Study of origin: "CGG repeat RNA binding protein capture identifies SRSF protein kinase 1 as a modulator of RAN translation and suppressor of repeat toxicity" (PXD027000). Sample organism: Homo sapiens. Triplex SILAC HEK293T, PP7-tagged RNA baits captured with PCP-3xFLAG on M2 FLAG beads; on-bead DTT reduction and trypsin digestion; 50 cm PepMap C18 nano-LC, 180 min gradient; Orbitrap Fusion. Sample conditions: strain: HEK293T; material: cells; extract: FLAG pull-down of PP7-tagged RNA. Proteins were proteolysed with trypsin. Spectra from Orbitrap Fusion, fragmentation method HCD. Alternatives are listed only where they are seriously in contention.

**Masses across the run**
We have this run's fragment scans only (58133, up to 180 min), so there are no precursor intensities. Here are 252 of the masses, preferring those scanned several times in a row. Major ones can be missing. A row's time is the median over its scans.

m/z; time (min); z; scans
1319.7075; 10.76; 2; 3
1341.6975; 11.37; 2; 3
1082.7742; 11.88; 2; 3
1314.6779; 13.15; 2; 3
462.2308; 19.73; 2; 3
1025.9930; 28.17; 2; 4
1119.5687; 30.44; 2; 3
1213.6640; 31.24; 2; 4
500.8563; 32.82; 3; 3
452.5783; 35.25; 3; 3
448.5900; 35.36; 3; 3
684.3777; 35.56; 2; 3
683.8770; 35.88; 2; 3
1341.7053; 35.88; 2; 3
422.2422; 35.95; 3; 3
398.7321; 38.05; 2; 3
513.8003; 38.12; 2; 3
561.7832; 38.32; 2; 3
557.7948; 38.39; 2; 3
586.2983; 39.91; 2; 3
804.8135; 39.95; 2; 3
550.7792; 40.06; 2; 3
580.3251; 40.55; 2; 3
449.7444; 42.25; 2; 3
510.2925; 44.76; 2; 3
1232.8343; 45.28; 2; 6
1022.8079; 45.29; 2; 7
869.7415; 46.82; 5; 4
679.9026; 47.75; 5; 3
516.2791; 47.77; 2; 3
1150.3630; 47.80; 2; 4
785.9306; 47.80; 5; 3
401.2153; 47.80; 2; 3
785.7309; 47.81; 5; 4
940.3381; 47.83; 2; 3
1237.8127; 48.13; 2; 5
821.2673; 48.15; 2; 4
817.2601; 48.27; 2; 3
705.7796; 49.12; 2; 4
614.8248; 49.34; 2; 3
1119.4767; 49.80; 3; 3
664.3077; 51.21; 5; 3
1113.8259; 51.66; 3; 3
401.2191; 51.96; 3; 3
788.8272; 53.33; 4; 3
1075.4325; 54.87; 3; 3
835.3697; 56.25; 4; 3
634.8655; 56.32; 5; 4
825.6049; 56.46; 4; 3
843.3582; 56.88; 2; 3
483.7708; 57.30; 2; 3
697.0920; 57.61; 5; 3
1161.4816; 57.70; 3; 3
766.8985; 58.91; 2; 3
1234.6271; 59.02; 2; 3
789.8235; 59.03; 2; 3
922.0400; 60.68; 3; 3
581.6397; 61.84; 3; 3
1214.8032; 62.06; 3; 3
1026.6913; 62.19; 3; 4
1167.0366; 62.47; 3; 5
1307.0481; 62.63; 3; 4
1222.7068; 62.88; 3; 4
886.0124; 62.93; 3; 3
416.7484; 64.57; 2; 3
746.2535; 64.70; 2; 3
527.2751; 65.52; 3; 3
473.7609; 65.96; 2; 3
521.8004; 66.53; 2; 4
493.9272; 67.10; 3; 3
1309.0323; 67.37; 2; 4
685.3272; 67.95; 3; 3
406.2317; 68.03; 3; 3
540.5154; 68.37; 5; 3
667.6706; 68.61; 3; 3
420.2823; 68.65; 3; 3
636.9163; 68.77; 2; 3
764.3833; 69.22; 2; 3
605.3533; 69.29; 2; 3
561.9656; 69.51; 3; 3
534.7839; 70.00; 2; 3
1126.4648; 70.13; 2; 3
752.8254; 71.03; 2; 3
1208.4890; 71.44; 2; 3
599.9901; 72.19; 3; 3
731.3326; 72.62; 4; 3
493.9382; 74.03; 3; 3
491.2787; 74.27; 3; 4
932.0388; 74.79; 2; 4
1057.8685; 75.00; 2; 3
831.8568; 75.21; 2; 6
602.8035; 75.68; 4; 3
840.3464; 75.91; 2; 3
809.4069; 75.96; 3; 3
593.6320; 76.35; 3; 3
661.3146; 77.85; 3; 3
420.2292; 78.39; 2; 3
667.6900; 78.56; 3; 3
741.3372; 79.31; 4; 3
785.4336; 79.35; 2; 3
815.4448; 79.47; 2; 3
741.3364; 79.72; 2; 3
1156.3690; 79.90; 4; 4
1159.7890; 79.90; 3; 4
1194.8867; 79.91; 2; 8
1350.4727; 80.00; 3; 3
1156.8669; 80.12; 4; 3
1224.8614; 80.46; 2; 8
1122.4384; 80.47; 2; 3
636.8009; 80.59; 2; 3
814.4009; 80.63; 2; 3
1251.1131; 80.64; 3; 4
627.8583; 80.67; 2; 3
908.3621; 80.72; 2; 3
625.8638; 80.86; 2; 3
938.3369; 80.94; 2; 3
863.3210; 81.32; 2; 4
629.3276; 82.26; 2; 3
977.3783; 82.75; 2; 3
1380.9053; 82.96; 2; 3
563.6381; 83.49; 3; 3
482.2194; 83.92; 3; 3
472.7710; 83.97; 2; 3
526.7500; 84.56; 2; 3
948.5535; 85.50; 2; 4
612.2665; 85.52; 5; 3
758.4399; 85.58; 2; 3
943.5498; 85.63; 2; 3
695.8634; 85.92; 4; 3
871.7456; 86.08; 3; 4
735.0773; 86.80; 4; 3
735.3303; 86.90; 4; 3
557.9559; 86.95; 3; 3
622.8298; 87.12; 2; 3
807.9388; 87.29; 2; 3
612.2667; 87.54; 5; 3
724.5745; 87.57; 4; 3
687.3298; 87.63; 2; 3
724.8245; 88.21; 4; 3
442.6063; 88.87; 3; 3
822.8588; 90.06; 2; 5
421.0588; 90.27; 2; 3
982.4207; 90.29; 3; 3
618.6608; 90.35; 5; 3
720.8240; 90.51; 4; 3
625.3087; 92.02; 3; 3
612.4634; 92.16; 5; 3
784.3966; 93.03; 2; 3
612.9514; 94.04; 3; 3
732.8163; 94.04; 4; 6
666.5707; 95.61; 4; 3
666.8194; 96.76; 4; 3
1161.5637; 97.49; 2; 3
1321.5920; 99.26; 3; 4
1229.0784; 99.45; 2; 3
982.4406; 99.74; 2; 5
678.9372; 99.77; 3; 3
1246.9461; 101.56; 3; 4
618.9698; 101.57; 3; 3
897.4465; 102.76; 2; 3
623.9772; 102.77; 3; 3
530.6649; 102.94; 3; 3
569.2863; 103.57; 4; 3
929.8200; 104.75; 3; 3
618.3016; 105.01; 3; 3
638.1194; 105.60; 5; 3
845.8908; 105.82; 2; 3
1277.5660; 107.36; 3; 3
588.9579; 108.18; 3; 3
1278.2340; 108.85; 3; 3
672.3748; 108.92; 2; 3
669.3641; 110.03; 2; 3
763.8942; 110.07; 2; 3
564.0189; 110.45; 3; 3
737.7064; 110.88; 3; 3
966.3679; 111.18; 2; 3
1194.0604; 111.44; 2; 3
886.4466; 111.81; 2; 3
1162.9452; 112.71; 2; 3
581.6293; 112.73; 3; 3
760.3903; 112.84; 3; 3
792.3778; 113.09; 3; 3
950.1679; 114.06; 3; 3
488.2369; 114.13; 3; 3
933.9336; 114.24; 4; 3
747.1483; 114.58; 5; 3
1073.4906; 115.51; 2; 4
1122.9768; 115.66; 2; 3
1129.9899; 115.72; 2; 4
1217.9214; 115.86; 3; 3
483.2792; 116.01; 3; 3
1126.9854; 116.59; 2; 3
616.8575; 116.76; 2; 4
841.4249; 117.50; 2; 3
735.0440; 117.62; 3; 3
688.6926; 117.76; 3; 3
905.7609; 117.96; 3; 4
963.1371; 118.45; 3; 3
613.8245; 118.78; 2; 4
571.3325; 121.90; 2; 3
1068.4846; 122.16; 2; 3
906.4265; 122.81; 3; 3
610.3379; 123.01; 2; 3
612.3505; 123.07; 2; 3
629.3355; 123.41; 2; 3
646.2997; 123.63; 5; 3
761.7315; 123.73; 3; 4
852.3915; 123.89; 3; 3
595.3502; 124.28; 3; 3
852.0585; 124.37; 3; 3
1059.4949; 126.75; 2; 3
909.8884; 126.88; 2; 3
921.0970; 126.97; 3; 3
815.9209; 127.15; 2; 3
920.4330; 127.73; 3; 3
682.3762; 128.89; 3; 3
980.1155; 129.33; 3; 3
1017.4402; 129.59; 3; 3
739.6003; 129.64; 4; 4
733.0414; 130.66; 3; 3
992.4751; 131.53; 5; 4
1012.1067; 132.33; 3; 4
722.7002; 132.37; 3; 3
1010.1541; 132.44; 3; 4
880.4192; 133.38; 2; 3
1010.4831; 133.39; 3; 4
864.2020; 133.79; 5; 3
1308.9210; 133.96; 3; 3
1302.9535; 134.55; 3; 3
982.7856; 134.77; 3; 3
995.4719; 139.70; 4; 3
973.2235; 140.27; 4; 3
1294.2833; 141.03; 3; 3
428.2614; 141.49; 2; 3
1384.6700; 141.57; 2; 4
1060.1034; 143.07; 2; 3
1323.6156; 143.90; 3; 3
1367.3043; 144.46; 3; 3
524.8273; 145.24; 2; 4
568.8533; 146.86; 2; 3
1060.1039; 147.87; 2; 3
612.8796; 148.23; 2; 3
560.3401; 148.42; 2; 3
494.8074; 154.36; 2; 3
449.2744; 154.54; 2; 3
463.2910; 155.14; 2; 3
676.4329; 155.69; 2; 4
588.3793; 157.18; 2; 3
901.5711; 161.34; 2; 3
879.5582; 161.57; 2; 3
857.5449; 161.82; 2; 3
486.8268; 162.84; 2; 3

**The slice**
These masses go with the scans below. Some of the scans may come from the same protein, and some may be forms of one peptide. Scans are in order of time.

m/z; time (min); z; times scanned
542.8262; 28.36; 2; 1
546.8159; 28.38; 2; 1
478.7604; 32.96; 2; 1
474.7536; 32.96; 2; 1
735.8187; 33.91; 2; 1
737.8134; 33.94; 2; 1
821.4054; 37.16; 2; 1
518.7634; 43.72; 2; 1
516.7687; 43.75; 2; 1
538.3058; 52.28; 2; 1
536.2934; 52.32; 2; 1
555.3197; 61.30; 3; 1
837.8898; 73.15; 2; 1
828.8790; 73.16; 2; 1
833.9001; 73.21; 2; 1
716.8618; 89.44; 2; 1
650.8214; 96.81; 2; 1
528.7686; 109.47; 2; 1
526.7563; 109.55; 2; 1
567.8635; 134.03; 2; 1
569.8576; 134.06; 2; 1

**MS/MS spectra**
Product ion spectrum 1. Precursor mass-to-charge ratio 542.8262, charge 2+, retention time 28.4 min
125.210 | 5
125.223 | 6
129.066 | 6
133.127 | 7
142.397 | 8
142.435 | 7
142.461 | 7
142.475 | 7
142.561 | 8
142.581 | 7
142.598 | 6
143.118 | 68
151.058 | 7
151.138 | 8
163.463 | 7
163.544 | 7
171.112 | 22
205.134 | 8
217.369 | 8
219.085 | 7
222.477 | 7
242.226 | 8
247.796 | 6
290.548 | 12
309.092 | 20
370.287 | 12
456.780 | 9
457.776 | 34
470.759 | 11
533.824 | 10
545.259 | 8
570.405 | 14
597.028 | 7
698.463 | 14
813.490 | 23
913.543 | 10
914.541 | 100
Fragment annotation: y8 at 914.54; a2 at 143.12; y8++ at 457.78; y7 at 813.49; b2 at 171.11; y6 at 698.46; y5 at 570.41; y3 at 370.29; parent-H2O++ at 533.82; y1 at 151.14; y1-H2O at 133.13
Candidate: AVTDQTVSK(+4)K(+4), probability 0.99
Protein: Coilin (COIL, P38432)

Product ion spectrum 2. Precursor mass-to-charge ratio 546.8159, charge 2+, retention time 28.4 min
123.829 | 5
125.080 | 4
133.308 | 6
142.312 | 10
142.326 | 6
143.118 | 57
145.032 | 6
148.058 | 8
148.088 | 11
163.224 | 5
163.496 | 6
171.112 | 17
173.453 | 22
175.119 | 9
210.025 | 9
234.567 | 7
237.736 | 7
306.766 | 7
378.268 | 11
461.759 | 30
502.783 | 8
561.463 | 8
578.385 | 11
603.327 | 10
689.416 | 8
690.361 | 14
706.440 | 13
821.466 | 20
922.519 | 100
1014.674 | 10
Compared with scan 1, this peptide measures about 7.98 Da heavier. Recurring here: scan 1's b2. Shifted by that mass: scan 1's y3 to 378.27, y5 to 578.39, y6 to 706.44, y7 to 821.47, y8 to 922.52.
Fragment annotation: y8 at 922.52; a2 at 143.12; y8++ at 461.76; y7 at 821.47; b2 at 171.11; y6 at 706.44; y5 at 578.39; y3 at 378.27; y9-NH3++ at 502.78; y6-NH3 at 689.42
Candidate: AVTDQTVSK(+8)K(+8), probability 0.99
Protein: Coilin (COIL, P38432)

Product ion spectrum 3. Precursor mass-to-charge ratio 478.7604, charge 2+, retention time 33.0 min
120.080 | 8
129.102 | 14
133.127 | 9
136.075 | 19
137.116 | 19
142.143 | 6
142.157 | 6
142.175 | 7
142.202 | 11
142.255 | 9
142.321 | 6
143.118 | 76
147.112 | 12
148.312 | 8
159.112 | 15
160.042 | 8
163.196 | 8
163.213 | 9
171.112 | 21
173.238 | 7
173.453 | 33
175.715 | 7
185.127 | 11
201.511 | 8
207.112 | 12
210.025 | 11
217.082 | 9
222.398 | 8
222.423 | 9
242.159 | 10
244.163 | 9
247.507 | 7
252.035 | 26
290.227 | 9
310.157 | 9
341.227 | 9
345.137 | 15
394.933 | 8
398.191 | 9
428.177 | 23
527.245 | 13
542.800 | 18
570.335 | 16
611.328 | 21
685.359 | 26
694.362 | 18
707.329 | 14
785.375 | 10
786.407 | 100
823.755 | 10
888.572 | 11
Compared with scan 2, the neutral mass is about 136.11 Da lighter. Recurring here: scan 2's b2. Shifted by that mass: scan 2's y3 to 242.16 (y2 here), y6 to 570.34 (y5 here), y7 to 685.36 (y6 here), y8 to 786.41 (y7 here).
Fragment annotation: y7 at 786.41; a2 at 143.12; y6 at 685.36; b2 at 171.11; y1-H2O at 137.12; y5 at 570.34; int(TDQ) at 345.14; y2 at 242.16; y3 at 341.23; a3 at 244.16
Candidate: AVTDQTVSK(+8), probability 0.99
Protein: Coilin (COIL, P38432)

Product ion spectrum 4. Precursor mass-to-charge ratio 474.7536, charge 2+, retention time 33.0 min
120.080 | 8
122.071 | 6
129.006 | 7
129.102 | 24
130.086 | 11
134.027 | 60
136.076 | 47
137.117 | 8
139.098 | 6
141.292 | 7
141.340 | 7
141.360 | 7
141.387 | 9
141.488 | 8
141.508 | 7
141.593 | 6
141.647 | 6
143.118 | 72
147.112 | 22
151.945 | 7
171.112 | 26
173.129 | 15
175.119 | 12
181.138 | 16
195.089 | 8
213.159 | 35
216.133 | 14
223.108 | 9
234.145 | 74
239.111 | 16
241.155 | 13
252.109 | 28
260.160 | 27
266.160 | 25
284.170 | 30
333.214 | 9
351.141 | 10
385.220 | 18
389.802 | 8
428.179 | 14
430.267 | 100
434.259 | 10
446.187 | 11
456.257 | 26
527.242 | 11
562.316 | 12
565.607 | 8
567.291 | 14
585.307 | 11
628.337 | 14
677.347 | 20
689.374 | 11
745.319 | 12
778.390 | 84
Compared with scan 3, this peptide measures about 8.01 Da lighter. The peaks in common include that scan's b2. Moved by the same mass: that scan's y2 to 234.15, y3 to 333.21, y5 to 562.32, y6 to 677.35, y7 to 778.39.
Fragment annotation: y7 at 778.39; y2 at 234.15; a2 at 143.12; b2 at 171.11; y1-H2O at 129.10; y1 at 147.11; y6 at 677.35; y2-H2O at 216.13; y5 at 562.32; y1-NH3 at 130.09; int(TDQT) at 446.19; y4 at 434.26; y3 at 333.21
Candidate: AVTDQTVSK, probability 0.99
Protein: Coilin (COIL, P38432)

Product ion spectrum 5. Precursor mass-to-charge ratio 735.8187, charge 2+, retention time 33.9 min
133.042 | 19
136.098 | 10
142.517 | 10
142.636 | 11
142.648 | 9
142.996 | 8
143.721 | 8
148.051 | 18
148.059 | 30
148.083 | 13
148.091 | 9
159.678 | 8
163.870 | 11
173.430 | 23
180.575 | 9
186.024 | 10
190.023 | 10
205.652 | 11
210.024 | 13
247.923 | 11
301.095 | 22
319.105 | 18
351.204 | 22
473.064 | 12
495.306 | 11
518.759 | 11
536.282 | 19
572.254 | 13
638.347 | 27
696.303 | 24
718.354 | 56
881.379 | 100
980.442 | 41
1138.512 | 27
Fragment annotation: y8 at 881.38; y9 at 980.44; y11 at 1138.51; int(TC(cam)G-H2O) at 301.10; Imm-C(cam) at 133.04; int(TC(cam)G) at 319.11; b6-H2O at 572.25
Candidate: ATC(cam)GTVGDDNEEAK(+4), probability 0.60; alternatively other, probability 0.40
Protein: Coilin (COIL, P38432), if the peptide is right

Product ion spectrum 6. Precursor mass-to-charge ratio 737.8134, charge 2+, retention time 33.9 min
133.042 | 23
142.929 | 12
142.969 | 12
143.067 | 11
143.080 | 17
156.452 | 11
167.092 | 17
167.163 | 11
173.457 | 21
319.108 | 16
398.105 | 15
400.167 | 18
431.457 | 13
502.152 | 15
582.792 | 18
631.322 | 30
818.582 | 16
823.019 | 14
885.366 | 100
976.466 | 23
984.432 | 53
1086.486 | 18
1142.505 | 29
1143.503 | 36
Fragment annotation: y8 at 885.37; y9 at 984.43; y11 isotope at 1143.50; y11 at 1142.51; Imm-C(cam) at 133.04; int(TC(cam)G) at 319.11
Candidate: ATC(cam)GTVGDDNEEAK(+8), probability 0.60; alternatively other, probability 0.40
Protein: Coilin (COIL, P38432), if the peptide is right

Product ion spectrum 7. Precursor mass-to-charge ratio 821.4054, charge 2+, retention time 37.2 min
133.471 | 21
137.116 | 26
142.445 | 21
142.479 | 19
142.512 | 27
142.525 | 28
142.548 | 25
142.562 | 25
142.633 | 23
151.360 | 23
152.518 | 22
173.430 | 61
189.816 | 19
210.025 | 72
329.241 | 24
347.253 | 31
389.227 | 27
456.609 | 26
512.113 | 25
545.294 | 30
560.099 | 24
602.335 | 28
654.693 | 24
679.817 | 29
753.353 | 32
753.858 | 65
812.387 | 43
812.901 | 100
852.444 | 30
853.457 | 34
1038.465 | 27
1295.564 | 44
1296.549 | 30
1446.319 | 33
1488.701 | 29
Fragment annotation: parent-NH3++ at 812.90; y13 at 1295.56; parent-H2O++ at 812.39; y15++ at 753.35; b3 at 347.25; y3 at 389.23; y1-H2O at 137.12; b3-H2O at 329.24
Candidate: K(+8)PLSGNSNSSGSESFK(+8), probability 0.60; alternatively other, probability 0.40
Protein: Protein SCAF11 (SCAF11, Q99590), if the peptide is right

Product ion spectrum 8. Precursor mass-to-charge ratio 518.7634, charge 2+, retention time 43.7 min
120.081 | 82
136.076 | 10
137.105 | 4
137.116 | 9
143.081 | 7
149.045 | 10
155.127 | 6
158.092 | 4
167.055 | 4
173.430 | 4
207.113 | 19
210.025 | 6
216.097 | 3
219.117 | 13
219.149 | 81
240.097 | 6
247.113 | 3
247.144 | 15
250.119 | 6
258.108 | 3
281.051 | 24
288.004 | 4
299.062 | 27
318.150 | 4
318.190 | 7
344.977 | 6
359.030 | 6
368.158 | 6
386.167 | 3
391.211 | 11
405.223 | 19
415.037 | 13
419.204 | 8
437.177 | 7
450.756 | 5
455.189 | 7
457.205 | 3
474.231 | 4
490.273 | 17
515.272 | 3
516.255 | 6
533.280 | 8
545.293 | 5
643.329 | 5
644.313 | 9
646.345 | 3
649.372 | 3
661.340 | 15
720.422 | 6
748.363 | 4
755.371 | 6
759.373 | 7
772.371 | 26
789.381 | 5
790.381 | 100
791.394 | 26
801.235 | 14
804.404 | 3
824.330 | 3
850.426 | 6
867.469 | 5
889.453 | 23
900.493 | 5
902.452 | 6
Fragment annotation: y6 at 790.38; Imm-F at 120.08; a2 at 219.15; y6-H2O at 772.37; y7 at 889.45; y3 at 405.22; y5 at 661.34; b2 at 247.14; Imm-Y at 136.08; y5-NH3 at 644.31; y1-H2O at 137.12; y4 at 533.28; y2 at 318.19; int(EQ-H2O) at 240.10; int(EQQ-H2O) at 368.16; y4-NH3 at 516.26; y1 at 155.13; y5-H2O at 643.33; int(EQQ) at 386.17; int(EQ) at 258.11; y4-H2O at 515.27; int(QS) at 216.10
Candidate: FVEQQSYK(+8), probability 0.99
Protein: Protein SCAF11 (SCAF11, Q99590)

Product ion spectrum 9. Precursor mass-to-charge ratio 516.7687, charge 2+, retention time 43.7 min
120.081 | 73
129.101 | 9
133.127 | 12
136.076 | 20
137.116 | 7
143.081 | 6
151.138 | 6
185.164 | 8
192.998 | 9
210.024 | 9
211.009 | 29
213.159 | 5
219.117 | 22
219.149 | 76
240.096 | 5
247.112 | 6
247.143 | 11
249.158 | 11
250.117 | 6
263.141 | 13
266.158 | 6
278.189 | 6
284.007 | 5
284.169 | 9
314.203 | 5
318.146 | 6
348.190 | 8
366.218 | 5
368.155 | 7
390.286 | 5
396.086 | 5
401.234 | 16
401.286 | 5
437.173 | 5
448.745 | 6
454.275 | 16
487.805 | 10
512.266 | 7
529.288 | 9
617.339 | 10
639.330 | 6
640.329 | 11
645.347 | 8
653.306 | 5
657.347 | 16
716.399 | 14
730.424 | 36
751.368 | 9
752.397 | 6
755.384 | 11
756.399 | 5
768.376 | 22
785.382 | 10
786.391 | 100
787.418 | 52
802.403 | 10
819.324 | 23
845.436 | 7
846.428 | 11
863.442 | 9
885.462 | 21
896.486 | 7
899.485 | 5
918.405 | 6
Compared with scan 8, the neutral mass is about 3.99 Da lighter. Shared peaks include that scan's b2. Moved by the same mass: that scan's y1 to 151.14, y2 to 314.20, y3 to 401.23, y4 to 529.29, y5 to 657.35.
Fragment annotation: y6 at 786.39; a2 at 219.15; Imm-F at 120.08; y6-H2O at 768.38; y7 at 885.46; Imm-Y at 136.08; y3 at 401.23; y5 at 657.35; y1-H2O at 133.13; b2 at 247.14; y5-NH3 at 640.33; y4 at 529.29; a3 at 348.19; y4-NH3 at 512.27; y1 at 151.14; y5-H2O at 639.33; y2 at 314.20
Candidate: FVEQQSYK(+4), probability 0.99
Protein: Protein SCAF11 (SCAF11, Q99590)

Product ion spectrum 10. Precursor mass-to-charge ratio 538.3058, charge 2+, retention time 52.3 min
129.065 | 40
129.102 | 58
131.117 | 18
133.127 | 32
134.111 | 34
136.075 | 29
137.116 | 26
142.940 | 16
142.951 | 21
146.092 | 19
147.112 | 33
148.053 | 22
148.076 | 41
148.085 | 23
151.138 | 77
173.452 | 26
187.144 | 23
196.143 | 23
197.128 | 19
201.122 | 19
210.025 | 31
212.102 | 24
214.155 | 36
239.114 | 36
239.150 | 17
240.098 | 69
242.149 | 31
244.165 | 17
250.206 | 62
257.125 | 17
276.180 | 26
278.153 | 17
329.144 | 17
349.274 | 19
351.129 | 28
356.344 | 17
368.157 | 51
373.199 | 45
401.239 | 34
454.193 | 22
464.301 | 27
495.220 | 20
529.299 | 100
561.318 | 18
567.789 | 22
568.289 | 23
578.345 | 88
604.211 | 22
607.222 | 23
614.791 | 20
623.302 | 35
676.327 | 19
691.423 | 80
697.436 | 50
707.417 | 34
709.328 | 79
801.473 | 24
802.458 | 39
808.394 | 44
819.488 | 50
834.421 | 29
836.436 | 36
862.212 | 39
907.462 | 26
Fragment annotation: parent-H2O++ at 529.30; y5 at 578.35; y6 at 691.42; b6-H2O at 709.33; y1 at 151.14; b2-NH3 at 240.10; y2 at 250.21; b3-NH3 at 368.16; y7 at 819.49; b7-H2O at 808.39; y7-NH3 at 802.46; int(QL-CO) at 214.16; b2-H2O at 239.11; y7-H2O++ at 401.24; y1-NH3 at 134.11; y1-H2O at 133.13; int(QL) at 242.15; y4 at 464.30; b8-H2O at 907.46; y7-H2O at 801.47; y3 at 349.27; y5-NH3 at 561.32; int(NDV) at 329.14; b2 at 257.13
Candidate: QQQLNDVVK(+4), probability 0.99
Protein: Coilin (COIL, P38432)

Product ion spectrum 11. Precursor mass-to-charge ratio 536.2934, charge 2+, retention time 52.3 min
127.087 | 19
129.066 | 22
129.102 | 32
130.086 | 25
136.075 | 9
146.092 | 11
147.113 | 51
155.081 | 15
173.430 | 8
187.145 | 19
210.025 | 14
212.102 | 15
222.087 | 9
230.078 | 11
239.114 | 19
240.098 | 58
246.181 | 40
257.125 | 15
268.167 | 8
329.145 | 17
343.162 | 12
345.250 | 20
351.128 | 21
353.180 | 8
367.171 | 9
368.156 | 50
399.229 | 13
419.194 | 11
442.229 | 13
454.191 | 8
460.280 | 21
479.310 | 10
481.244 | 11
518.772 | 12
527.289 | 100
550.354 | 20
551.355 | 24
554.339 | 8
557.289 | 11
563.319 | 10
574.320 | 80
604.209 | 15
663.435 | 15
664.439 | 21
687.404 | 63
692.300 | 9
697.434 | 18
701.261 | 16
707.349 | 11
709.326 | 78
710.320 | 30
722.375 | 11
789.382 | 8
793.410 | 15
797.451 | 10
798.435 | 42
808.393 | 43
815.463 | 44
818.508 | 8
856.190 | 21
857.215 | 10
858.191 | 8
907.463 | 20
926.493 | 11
Compared with scan 10, the neutral mass is about 4.02 Da lighter. The peaks in common include that scan's b2. Moved by the same mass: that scan's y1 to 147.11, y2 to 246.18, y3 to 345.25, y4 to 460.28, y5 to 574.32.
Fragment annotation: parent-H2O++ at 527.29; y5 at 574.32; b6-H2O at 709.33; y6 at 687.40; b2-NH3 at 240.10; y1 at 147.11; b3-NH3 at 368.16; y7 at 815.46; b7-H2O at 808.39; y7-NH3 at 798.44; y2 at 246.18; y1-H2O at 129.10; y1-NH3 at 130.09; y4 at 460.28; y3 at 345.25; b8-H2O at 907.46; b2-H2O at 239.11; int(NDV) at 329.15; b2 at 257.13; int(LNDV) at 442.23; y7-H2O++ at 399.23; int(LND) at 343.16; b4-NH3 at 481.24; y5-NH3 at 557.29; int(ND) at 230.08; y8-NH3 at 926.49; y7-H2O at 797.45; b3-H2O at 367.17
Candidate: QQQLNDVVK, probability 0.99
Protein: Coilin (COIL, P38432)

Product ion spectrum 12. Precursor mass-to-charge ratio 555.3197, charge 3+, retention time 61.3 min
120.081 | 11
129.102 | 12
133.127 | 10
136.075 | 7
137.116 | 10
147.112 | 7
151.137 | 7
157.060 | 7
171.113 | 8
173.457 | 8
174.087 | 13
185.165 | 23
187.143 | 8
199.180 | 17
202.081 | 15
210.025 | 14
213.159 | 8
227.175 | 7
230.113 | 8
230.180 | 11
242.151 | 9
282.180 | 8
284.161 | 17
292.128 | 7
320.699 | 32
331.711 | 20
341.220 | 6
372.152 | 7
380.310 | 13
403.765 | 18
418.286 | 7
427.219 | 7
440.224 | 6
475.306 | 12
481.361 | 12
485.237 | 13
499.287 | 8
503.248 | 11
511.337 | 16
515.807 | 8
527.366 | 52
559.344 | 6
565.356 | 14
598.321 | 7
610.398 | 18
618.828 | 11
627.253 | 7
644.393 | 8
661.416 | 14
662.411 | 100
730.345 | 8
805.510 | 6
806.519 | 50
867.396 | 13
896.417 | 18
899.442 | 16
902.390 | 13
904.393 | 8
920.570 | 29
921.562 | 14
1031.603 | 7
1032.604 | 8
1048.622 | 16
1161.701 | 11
Fragment annotation: y7 at 806.52; y8 at 920.57; y7++ at 403.77; y5 at 610.40; y9 at 1048.62; b2 at 202.08; y3 at 380.31; b5-H2O at 485.24; a2 at 174.09; y4 at 481.36; y10 at 1161.70; b5 at 503.25; y1-H2O at 133.13; y9-H2O++ at 515.81; y9-NH3 isotope at 1032.60; int(PVET) at 427.22; y9-NH3 at 1031.60; b6-H2O at 598.32; y1 at 151.14; b4-H2O at 372.15
Candidate: NSSTIIQNPVETPK(+4)K(+4), probability 0.99
Protein: Coilin (COIL, P38432)

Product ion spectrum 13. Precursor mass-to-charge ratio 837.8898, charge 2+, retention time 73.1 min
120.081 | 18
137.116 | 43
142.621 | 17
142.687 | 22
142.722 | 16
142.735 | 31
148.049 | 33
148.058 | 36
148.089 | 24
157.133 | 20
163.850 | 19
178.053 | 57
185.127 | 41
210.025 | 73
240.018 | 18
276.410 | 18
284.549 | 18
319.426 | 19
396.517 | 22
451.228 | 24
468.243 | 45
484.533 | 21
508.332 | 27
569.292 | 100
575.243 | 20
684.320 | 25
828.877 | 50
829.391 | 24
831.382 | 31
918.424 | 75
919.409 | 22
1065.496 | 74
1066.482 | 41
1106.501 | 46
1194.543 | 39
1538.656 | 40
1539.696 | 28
Fragment annotation: y5 at 569.29; y8 at 918.42; y9 at 1065.50; parent-H2O++ at 828.88; b9 at 1106.50; y4 at 468.24; y1 at 185.13; y13 at 1538.66; y10 at 1194.54; y7 at 831.38; y6 at 684.32; parent-NH3++ at 829.39; Imm-F at 120.08
Candidate: K(+8)SEQEFSFDTPADR(+10), probability 0.99
Protein: Protein SCAF11 (SCAF11, Q99590)

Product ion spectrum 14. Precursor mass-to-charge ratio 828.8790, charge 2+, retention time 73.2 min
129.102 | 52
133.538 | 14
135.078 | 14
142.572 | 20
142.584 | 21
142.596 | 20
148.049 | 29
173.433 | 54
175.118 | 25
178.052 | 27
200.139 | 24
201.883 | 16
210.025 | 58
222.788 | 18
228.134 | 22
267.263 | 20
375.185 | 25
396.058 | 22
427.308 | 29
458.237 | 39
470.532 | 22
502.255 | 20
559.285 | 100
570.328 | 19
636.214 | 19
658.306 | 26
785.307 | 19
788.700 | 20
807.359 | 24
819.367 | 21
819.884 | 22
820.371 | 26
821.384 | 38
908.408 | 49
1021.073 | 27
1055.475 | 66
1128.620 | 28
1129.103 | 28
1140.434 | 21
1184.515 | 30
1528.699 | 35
Fragment annotation: y5 at 559.29; y9 at 1055.48; y8 at 908.41; y4 at 458.24; y7 at 821.38; y10 at 1184.52; parent-NH3++ at 820.37; y1 at 175.12; parent-H2O++ at 819.88; b7-NH3 at 819.37
Candidate: KSEQEFSFDTPADR, probability 0.99
Protein: Protein SCAF11 (SCAF11, Q99590)

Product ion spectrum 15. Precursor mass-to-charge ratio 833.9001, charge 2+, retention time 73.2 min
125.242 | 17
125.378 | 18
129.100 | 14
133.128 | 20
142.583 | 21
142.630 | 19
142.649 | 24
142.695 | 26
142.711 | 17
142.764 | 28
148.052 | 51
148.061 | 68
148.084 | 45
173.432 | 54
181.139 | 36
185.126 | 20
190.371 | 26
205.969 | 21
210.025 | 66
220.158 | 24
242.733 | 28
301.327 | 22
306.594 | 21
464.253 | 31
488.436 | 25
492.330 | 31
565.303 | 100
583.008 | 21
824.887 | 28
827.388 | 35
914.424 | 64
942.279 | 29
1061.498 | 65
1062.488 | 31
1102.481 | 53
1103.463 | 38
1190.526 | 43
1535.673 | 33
Fragment annotation: y5 at 565.30; y9 at 1061.50; y8 at 914.42; b9 at 1102.48; y10 at 1190.53; y1 at 181.14; y7 at 827.39; y4 at 464.25; parent-H2O++ at 824.89; b2 at 220.16
Candidate: K(+4)SEQEFSFDTPADR(+6), probability 0.99
Protein: Protein SCAF11 (SCAF11, Q99590)

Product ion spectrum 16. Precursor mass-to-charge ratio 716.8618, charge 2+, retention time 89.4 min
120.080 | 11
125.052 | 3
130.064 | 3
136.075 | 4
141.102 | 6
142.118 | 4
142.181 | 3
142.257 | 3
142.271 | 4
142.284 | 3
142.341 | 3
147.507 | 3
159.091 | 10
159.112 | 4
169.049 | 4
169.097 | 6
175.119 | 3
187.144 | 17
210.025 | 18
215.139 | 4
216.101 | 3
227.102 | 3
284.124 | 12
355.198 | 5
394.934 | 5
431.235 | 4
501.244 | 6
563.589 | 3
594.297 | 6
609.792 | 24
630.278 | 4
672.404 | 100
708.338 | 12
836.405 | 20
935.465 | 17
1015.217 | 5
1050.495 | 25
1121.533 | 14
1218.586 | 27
Fragment annotation: y10 at 1218.59; y8 at 1050.50; y10++ at 609.79; y6 at 836.41; a2 at 187.14; y7 at 935.47; y9 at 1121.53; int(PAD) at 284.12; y5 at 708.34; y4 at 594.30; int(PA) at 169.10; int(PA-CO) at 141.10; b2 at 215.14; Imm-Y at 136.08; y3 at 431.24
Candidate: TLPADVQNYYSR(+6), probability 0.99
Protein: Protein SCAF11 (SCAF11, Q99590)

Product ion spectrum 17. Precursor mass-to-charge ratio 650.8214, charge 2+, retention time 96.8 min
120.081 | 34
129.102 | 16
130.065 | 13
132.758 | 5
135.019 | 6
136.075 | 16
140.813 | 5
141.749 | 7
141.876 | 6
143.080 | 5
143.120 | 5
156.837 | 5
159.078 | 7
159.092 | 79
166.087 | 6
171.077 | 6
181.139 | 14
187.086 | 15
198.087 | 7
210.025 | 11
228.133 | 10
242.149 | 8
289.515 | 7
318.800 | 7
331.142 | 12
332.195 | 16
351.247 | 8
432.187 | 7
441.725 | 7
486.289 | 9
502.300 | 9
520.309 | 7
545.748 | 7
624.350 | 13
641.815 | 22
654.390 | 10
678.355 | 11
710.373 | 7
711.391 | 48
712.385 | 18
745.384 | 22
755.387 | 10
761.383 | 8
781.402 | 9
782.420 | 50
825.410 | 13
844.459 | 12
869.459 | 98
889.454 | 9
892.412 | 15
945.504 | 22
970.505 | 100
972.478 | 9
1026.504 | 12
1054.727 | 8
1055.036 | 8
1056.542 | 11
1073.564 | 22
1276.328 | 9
Fragment annotation: y9 at 970.51; y8 at 869.46; Imm-W at 159.09; y7 at 782.42; y6 at 711.39; parent-H2O++ at 641.82; y1 at 181.14; y5 at 624.35; b3 at 331.14; y3 at 351.25; int(SA) at 159.08; b4 at 432.19
Candidate: SGWTSASSWAVR(+6), probability 0.99
Protein: Protein SCAF11 (SCAF11, Q99590)

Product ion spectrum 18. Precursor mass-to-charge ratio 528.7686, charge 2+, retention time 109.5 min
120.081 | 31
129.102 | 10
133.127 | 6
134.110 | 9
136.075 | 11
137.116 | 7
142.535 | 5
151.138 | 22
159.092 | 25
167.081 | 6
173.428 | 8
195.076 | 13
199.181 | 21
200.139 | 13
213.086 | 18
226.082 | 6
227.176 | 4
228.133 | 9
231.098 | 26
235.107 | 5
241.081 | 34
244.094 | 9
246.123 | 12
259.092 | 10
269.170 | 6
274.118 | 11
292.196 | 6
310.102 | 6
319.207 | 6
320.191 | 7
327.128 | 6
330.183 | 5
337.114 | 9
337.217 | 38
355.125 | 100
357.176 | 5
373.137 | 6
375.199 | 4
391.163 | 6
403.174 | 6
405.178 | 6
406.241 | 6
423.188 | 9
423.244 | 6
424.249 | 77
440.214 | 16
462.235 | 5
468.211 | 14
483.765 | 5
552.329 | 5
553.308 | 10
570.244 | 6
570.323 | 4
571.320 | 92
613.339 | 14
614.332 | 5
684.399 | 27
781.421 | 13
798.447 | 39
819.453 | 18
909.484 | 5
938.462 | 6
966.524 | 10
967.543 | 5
Fragment annotation: b3-H2O at 355.13; y4 at 571.32; y3 at 424.25; y6 at 798.45; y2 at 337.22; b2-H2O at 241.08; Imm-F at 120.08; y5 at 684.40; a2 at 231.10; Imm-W at 159.09; y1 at 151.14; b4-H2O at 468.21; int(NL-CO) at 200.14; y6-NH3 at 781.42; int(SW-CO) at 246.12; int(SW) at 274.12; y4-H2O at 553.31; b2 at 259.09; int(EN) at 244.09; y1-NH3 at 134.11; int(NL) at 228.13; y2-NH3 at 320.19; y3-H2O at 406.24; y1-H2O at 133.13; y2-H2O at 319.21; b3 at 373.14; int(EN-H2O) at 226.08; y7-H2O at 909.48; int(ENL) at 357.18; int(FS) at 235.11; int(NLFS) at 462.24
Candidate: EENLFSWK(+4), probability 0.99
Protein: Coilin (COIL, P38432)

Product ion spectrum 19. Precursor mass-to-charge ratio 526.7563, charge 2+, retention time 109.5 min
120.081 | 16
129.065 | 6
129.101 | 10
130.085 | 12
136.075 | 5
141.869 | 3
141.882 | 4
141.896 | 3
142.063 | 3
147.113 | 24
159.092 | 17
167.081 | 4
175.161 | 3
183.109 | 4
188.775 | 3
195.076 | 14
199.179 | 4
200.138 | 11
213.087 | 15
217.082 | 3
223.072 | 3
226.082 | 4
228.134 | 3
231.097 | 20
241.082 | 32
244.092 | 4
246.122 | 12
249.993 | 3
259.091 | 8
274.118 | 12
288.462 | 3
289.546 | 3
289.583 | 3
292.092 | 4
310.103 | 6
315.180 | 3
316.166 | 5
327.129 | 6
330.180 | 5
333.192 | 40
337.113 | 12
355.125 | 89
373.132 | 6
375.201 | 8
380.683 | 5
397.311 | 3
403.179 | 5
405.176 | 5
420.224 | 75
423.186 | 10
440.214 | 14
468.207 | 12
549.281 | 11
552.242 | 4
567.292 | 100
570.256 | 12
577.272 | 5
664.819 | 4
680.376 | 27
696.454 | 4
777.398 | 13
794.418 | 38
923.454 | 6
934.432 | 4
Compared with scan 18, this peptide measures about 4.02 Da lighter. The peaks in common include scan 18's b2 and b3. Moved by the same mass: scan 18's y1 to 147.11, y2 to 333.19, y3 to 420.22, y4 to 567.29, y5 to 680.38.
Fragment annotation: y4 at 567.29; b3-H2O at 355.13; y3 at 420.22; y2 at 333.19; y6 at 794.42; b2-H2O at 241.08; y5 at 680.38; y1 at 147.11; a2 at 231.10; Imm-W at 159.09; Imm-F at 120.08; y6-NH3 at 777.40; b4-H2O at 468.21; int(SW) at 274.12; int(SW-CO) at 246.12; y1-NH3 at 130.09; int(NL-CO) at 200.14; y4-H2O at 549.28; y1-H2O at 129.10; int(NLF) at 375.20; b2 at 259.09; b3 at 373.13; y7 at 923.45; y2-NH3 at 316.17; int(EN-H2O) at 226.08; int(EN) at 244.09; int(NL) at 228.13; y2-H2O at 315.18
Candidate: EENLFSWK, probability 0.99
Protein: Coilin (COIL, P38432)

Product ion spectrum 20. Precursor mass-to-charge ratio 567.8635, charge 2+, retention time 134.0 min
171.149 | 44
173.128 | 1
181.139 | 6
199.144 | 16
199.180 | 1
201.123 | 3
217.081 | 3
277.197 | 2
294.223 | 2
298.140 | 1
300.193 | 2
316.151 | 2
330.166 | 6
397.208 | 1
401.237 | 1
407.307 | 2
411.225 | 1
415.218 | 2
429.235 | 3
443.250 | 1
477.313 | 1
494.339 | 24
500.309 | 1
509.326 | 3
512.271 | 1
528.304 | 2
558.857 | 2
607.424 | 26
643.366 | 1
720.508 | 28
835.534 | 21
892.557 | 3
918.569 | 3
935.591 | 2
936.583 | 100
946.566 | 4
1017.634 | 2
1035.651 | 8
Fragment annotation: y8 at 936.58; a2 at 171.15; y6 at 720.51; y5 at 607.42; y4 at 494.34; y7 at 835.53; b2 at 199.14; y9 at 1035.65; int(TDL) at 330.17; y1 at 181.14; int(VTDL) at 429.24; y8-H2O at 918.57; int(TD) at 217.08; int(VT) at 201.12; y9-H2O++ at 509.33; b4 at 415.22; y3 at 407.31; y2 at 294.22; y9-H2O at 1017.63; parent-H2O++ at 558.86; b5 at 528.30; y2-NH3 at 277.20; b3 at 300.19; int(VTD) at 316.15; y4-NH3 at 477.31; a5 at 500.31; b4-H2O at 397.21; int(VTD-H2O) at 298.14; int(TDLI) at 443.25; int(VT-CO) at 173.13
Candidate: VVTDLISLIR(+6), probability 0.99
Protein: Coilin (COIL, P38432)

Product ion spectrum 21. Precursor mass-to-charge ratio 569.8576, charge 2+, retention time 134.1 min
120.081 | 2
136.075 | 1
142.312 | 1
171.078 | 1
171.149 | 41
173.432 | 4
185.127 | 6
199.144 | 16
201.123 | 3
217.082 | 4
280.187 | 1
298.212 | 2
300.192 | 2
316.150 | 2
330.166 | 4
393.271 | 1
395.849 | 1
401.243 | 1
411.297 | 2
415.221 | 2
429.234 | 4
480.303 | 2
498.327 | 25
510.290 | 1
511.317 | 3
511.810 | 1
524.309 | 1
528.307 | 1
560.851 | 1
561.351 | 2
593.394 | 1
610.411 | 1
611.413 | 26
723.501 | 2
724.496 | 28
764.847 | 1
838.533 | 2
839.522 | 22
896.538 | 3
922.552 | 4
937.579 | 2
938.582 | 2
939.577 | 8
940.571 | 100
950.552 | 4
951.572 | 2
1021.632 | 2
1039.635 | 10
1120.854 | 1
Relative to scan 20, this peptide measures about 3.99 Da heavier. Recurring here: that scan's b2, b3, b4 and b5. Moved by the same mass: that scan's y1 to 185.13, y2 to 298.21, y3 to 411.30, y4 to 498.33, y5 to 611.41.
Fragment annotation: y8 at 940.57; a2 at 171.15; y6 at 724.50; y5 at 611.41; y4 at 498.33; y7 at 839.52; b2 at 199.14; y9 at 1039.64; y1 at 185.13; int(TDL) at 330.17; y8-H2O at 922.55; int(TD) at 217.08; int(VTDL) at 429.23; y9-H2O++ at 511.32; int(VT) at 201.12; y3 at 411.30; int(VTD) at 316.15; b4 at 415.22; b3 at 300.19; y2 at 298.21; y9-H2O at 1021.63; parent-NH3++ at 561.35; parent-H2O++ at 560.85; b5-H2O at 510.29; b5 at 528.31; y9-NH3++ at 511.81
Candidate: VVTDLISLIR(+10), probability 0.99
Protein: Coilin (COIL, P38432)

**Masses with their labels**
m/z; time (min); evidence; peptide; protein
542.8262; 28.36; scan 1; AVTDQTVSK(+4)K(+4); COIL
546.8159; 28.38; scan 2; AVTDQTVSK(+8)K(+8); COIL
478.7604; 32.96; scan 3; AVTDQTVSK(+8); COIL
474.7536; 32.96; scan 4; AVTDQTVSK; COIL
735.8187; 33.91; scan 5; ATC(cam)GTVGDDNEEAK(+4) (uncertain); COIL, if the peptide is right
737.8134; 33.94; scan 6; ATC(cam)GTVGDDNEEAK(+8) (uncertain); COIL, if the peptide is right
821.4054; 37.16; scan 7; K(+8)PLSGNSNSSGSESFK(+8) (uncertain); SCAF11, if the peptide is right
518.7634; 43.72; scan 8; FVEQQSYK(+8); SCAF11
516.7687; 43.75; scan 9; FVEQQSYK(+4); SCAF11
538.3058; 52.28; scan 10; QQQLNDVVK(+4); COIL
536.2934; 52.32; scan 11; QQQLNDVVK; COIL
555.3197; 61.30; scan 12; NSSTIIQNPVETPK(+4)K(+4); COIL
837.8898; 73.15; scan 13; K(+8)SEQEFSFDTPADR(+10); SCAF11
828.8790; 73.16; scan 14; KSEQEFSFDTPADR; SCAF11
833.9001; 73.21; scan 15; K(+4)SEQEFSFDTPADR(+6); SCAF11
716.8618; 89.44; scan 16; TLPADVQNYYSR(+6); SCAF11
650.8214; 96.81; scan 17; SGWTSASSWAVR(+6); SCAF11
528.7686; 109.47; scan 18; EENLFSWK(+4); COIL
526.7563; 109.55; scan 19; EENLFSWK; COIL
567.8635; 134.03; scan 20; VVTDLISLIR(+6); COIL
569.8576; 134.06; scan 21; VVTDLISLIR(+10); COIL

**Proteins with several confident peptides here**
- Scans 1, 2, 3, 4, 10, 11, 12, 18, 19, 20 and 21: 6 peptides of Coilin (COIL, P38432). These scans cover residues 37-46, 152-161, 398-405 and 436-459 of its 576 residues. Scans 5 and 6 may belong here too.
- Scans 8, 9, 13, 14, 15, 16 and 17: 4 peptides of Protein SCAF11 (SCAF11, Q99590). These scans cover residues 1117-1124, 1126-1151 and 1153-1164 of its 1463 residues. Scan 7 may belong here too.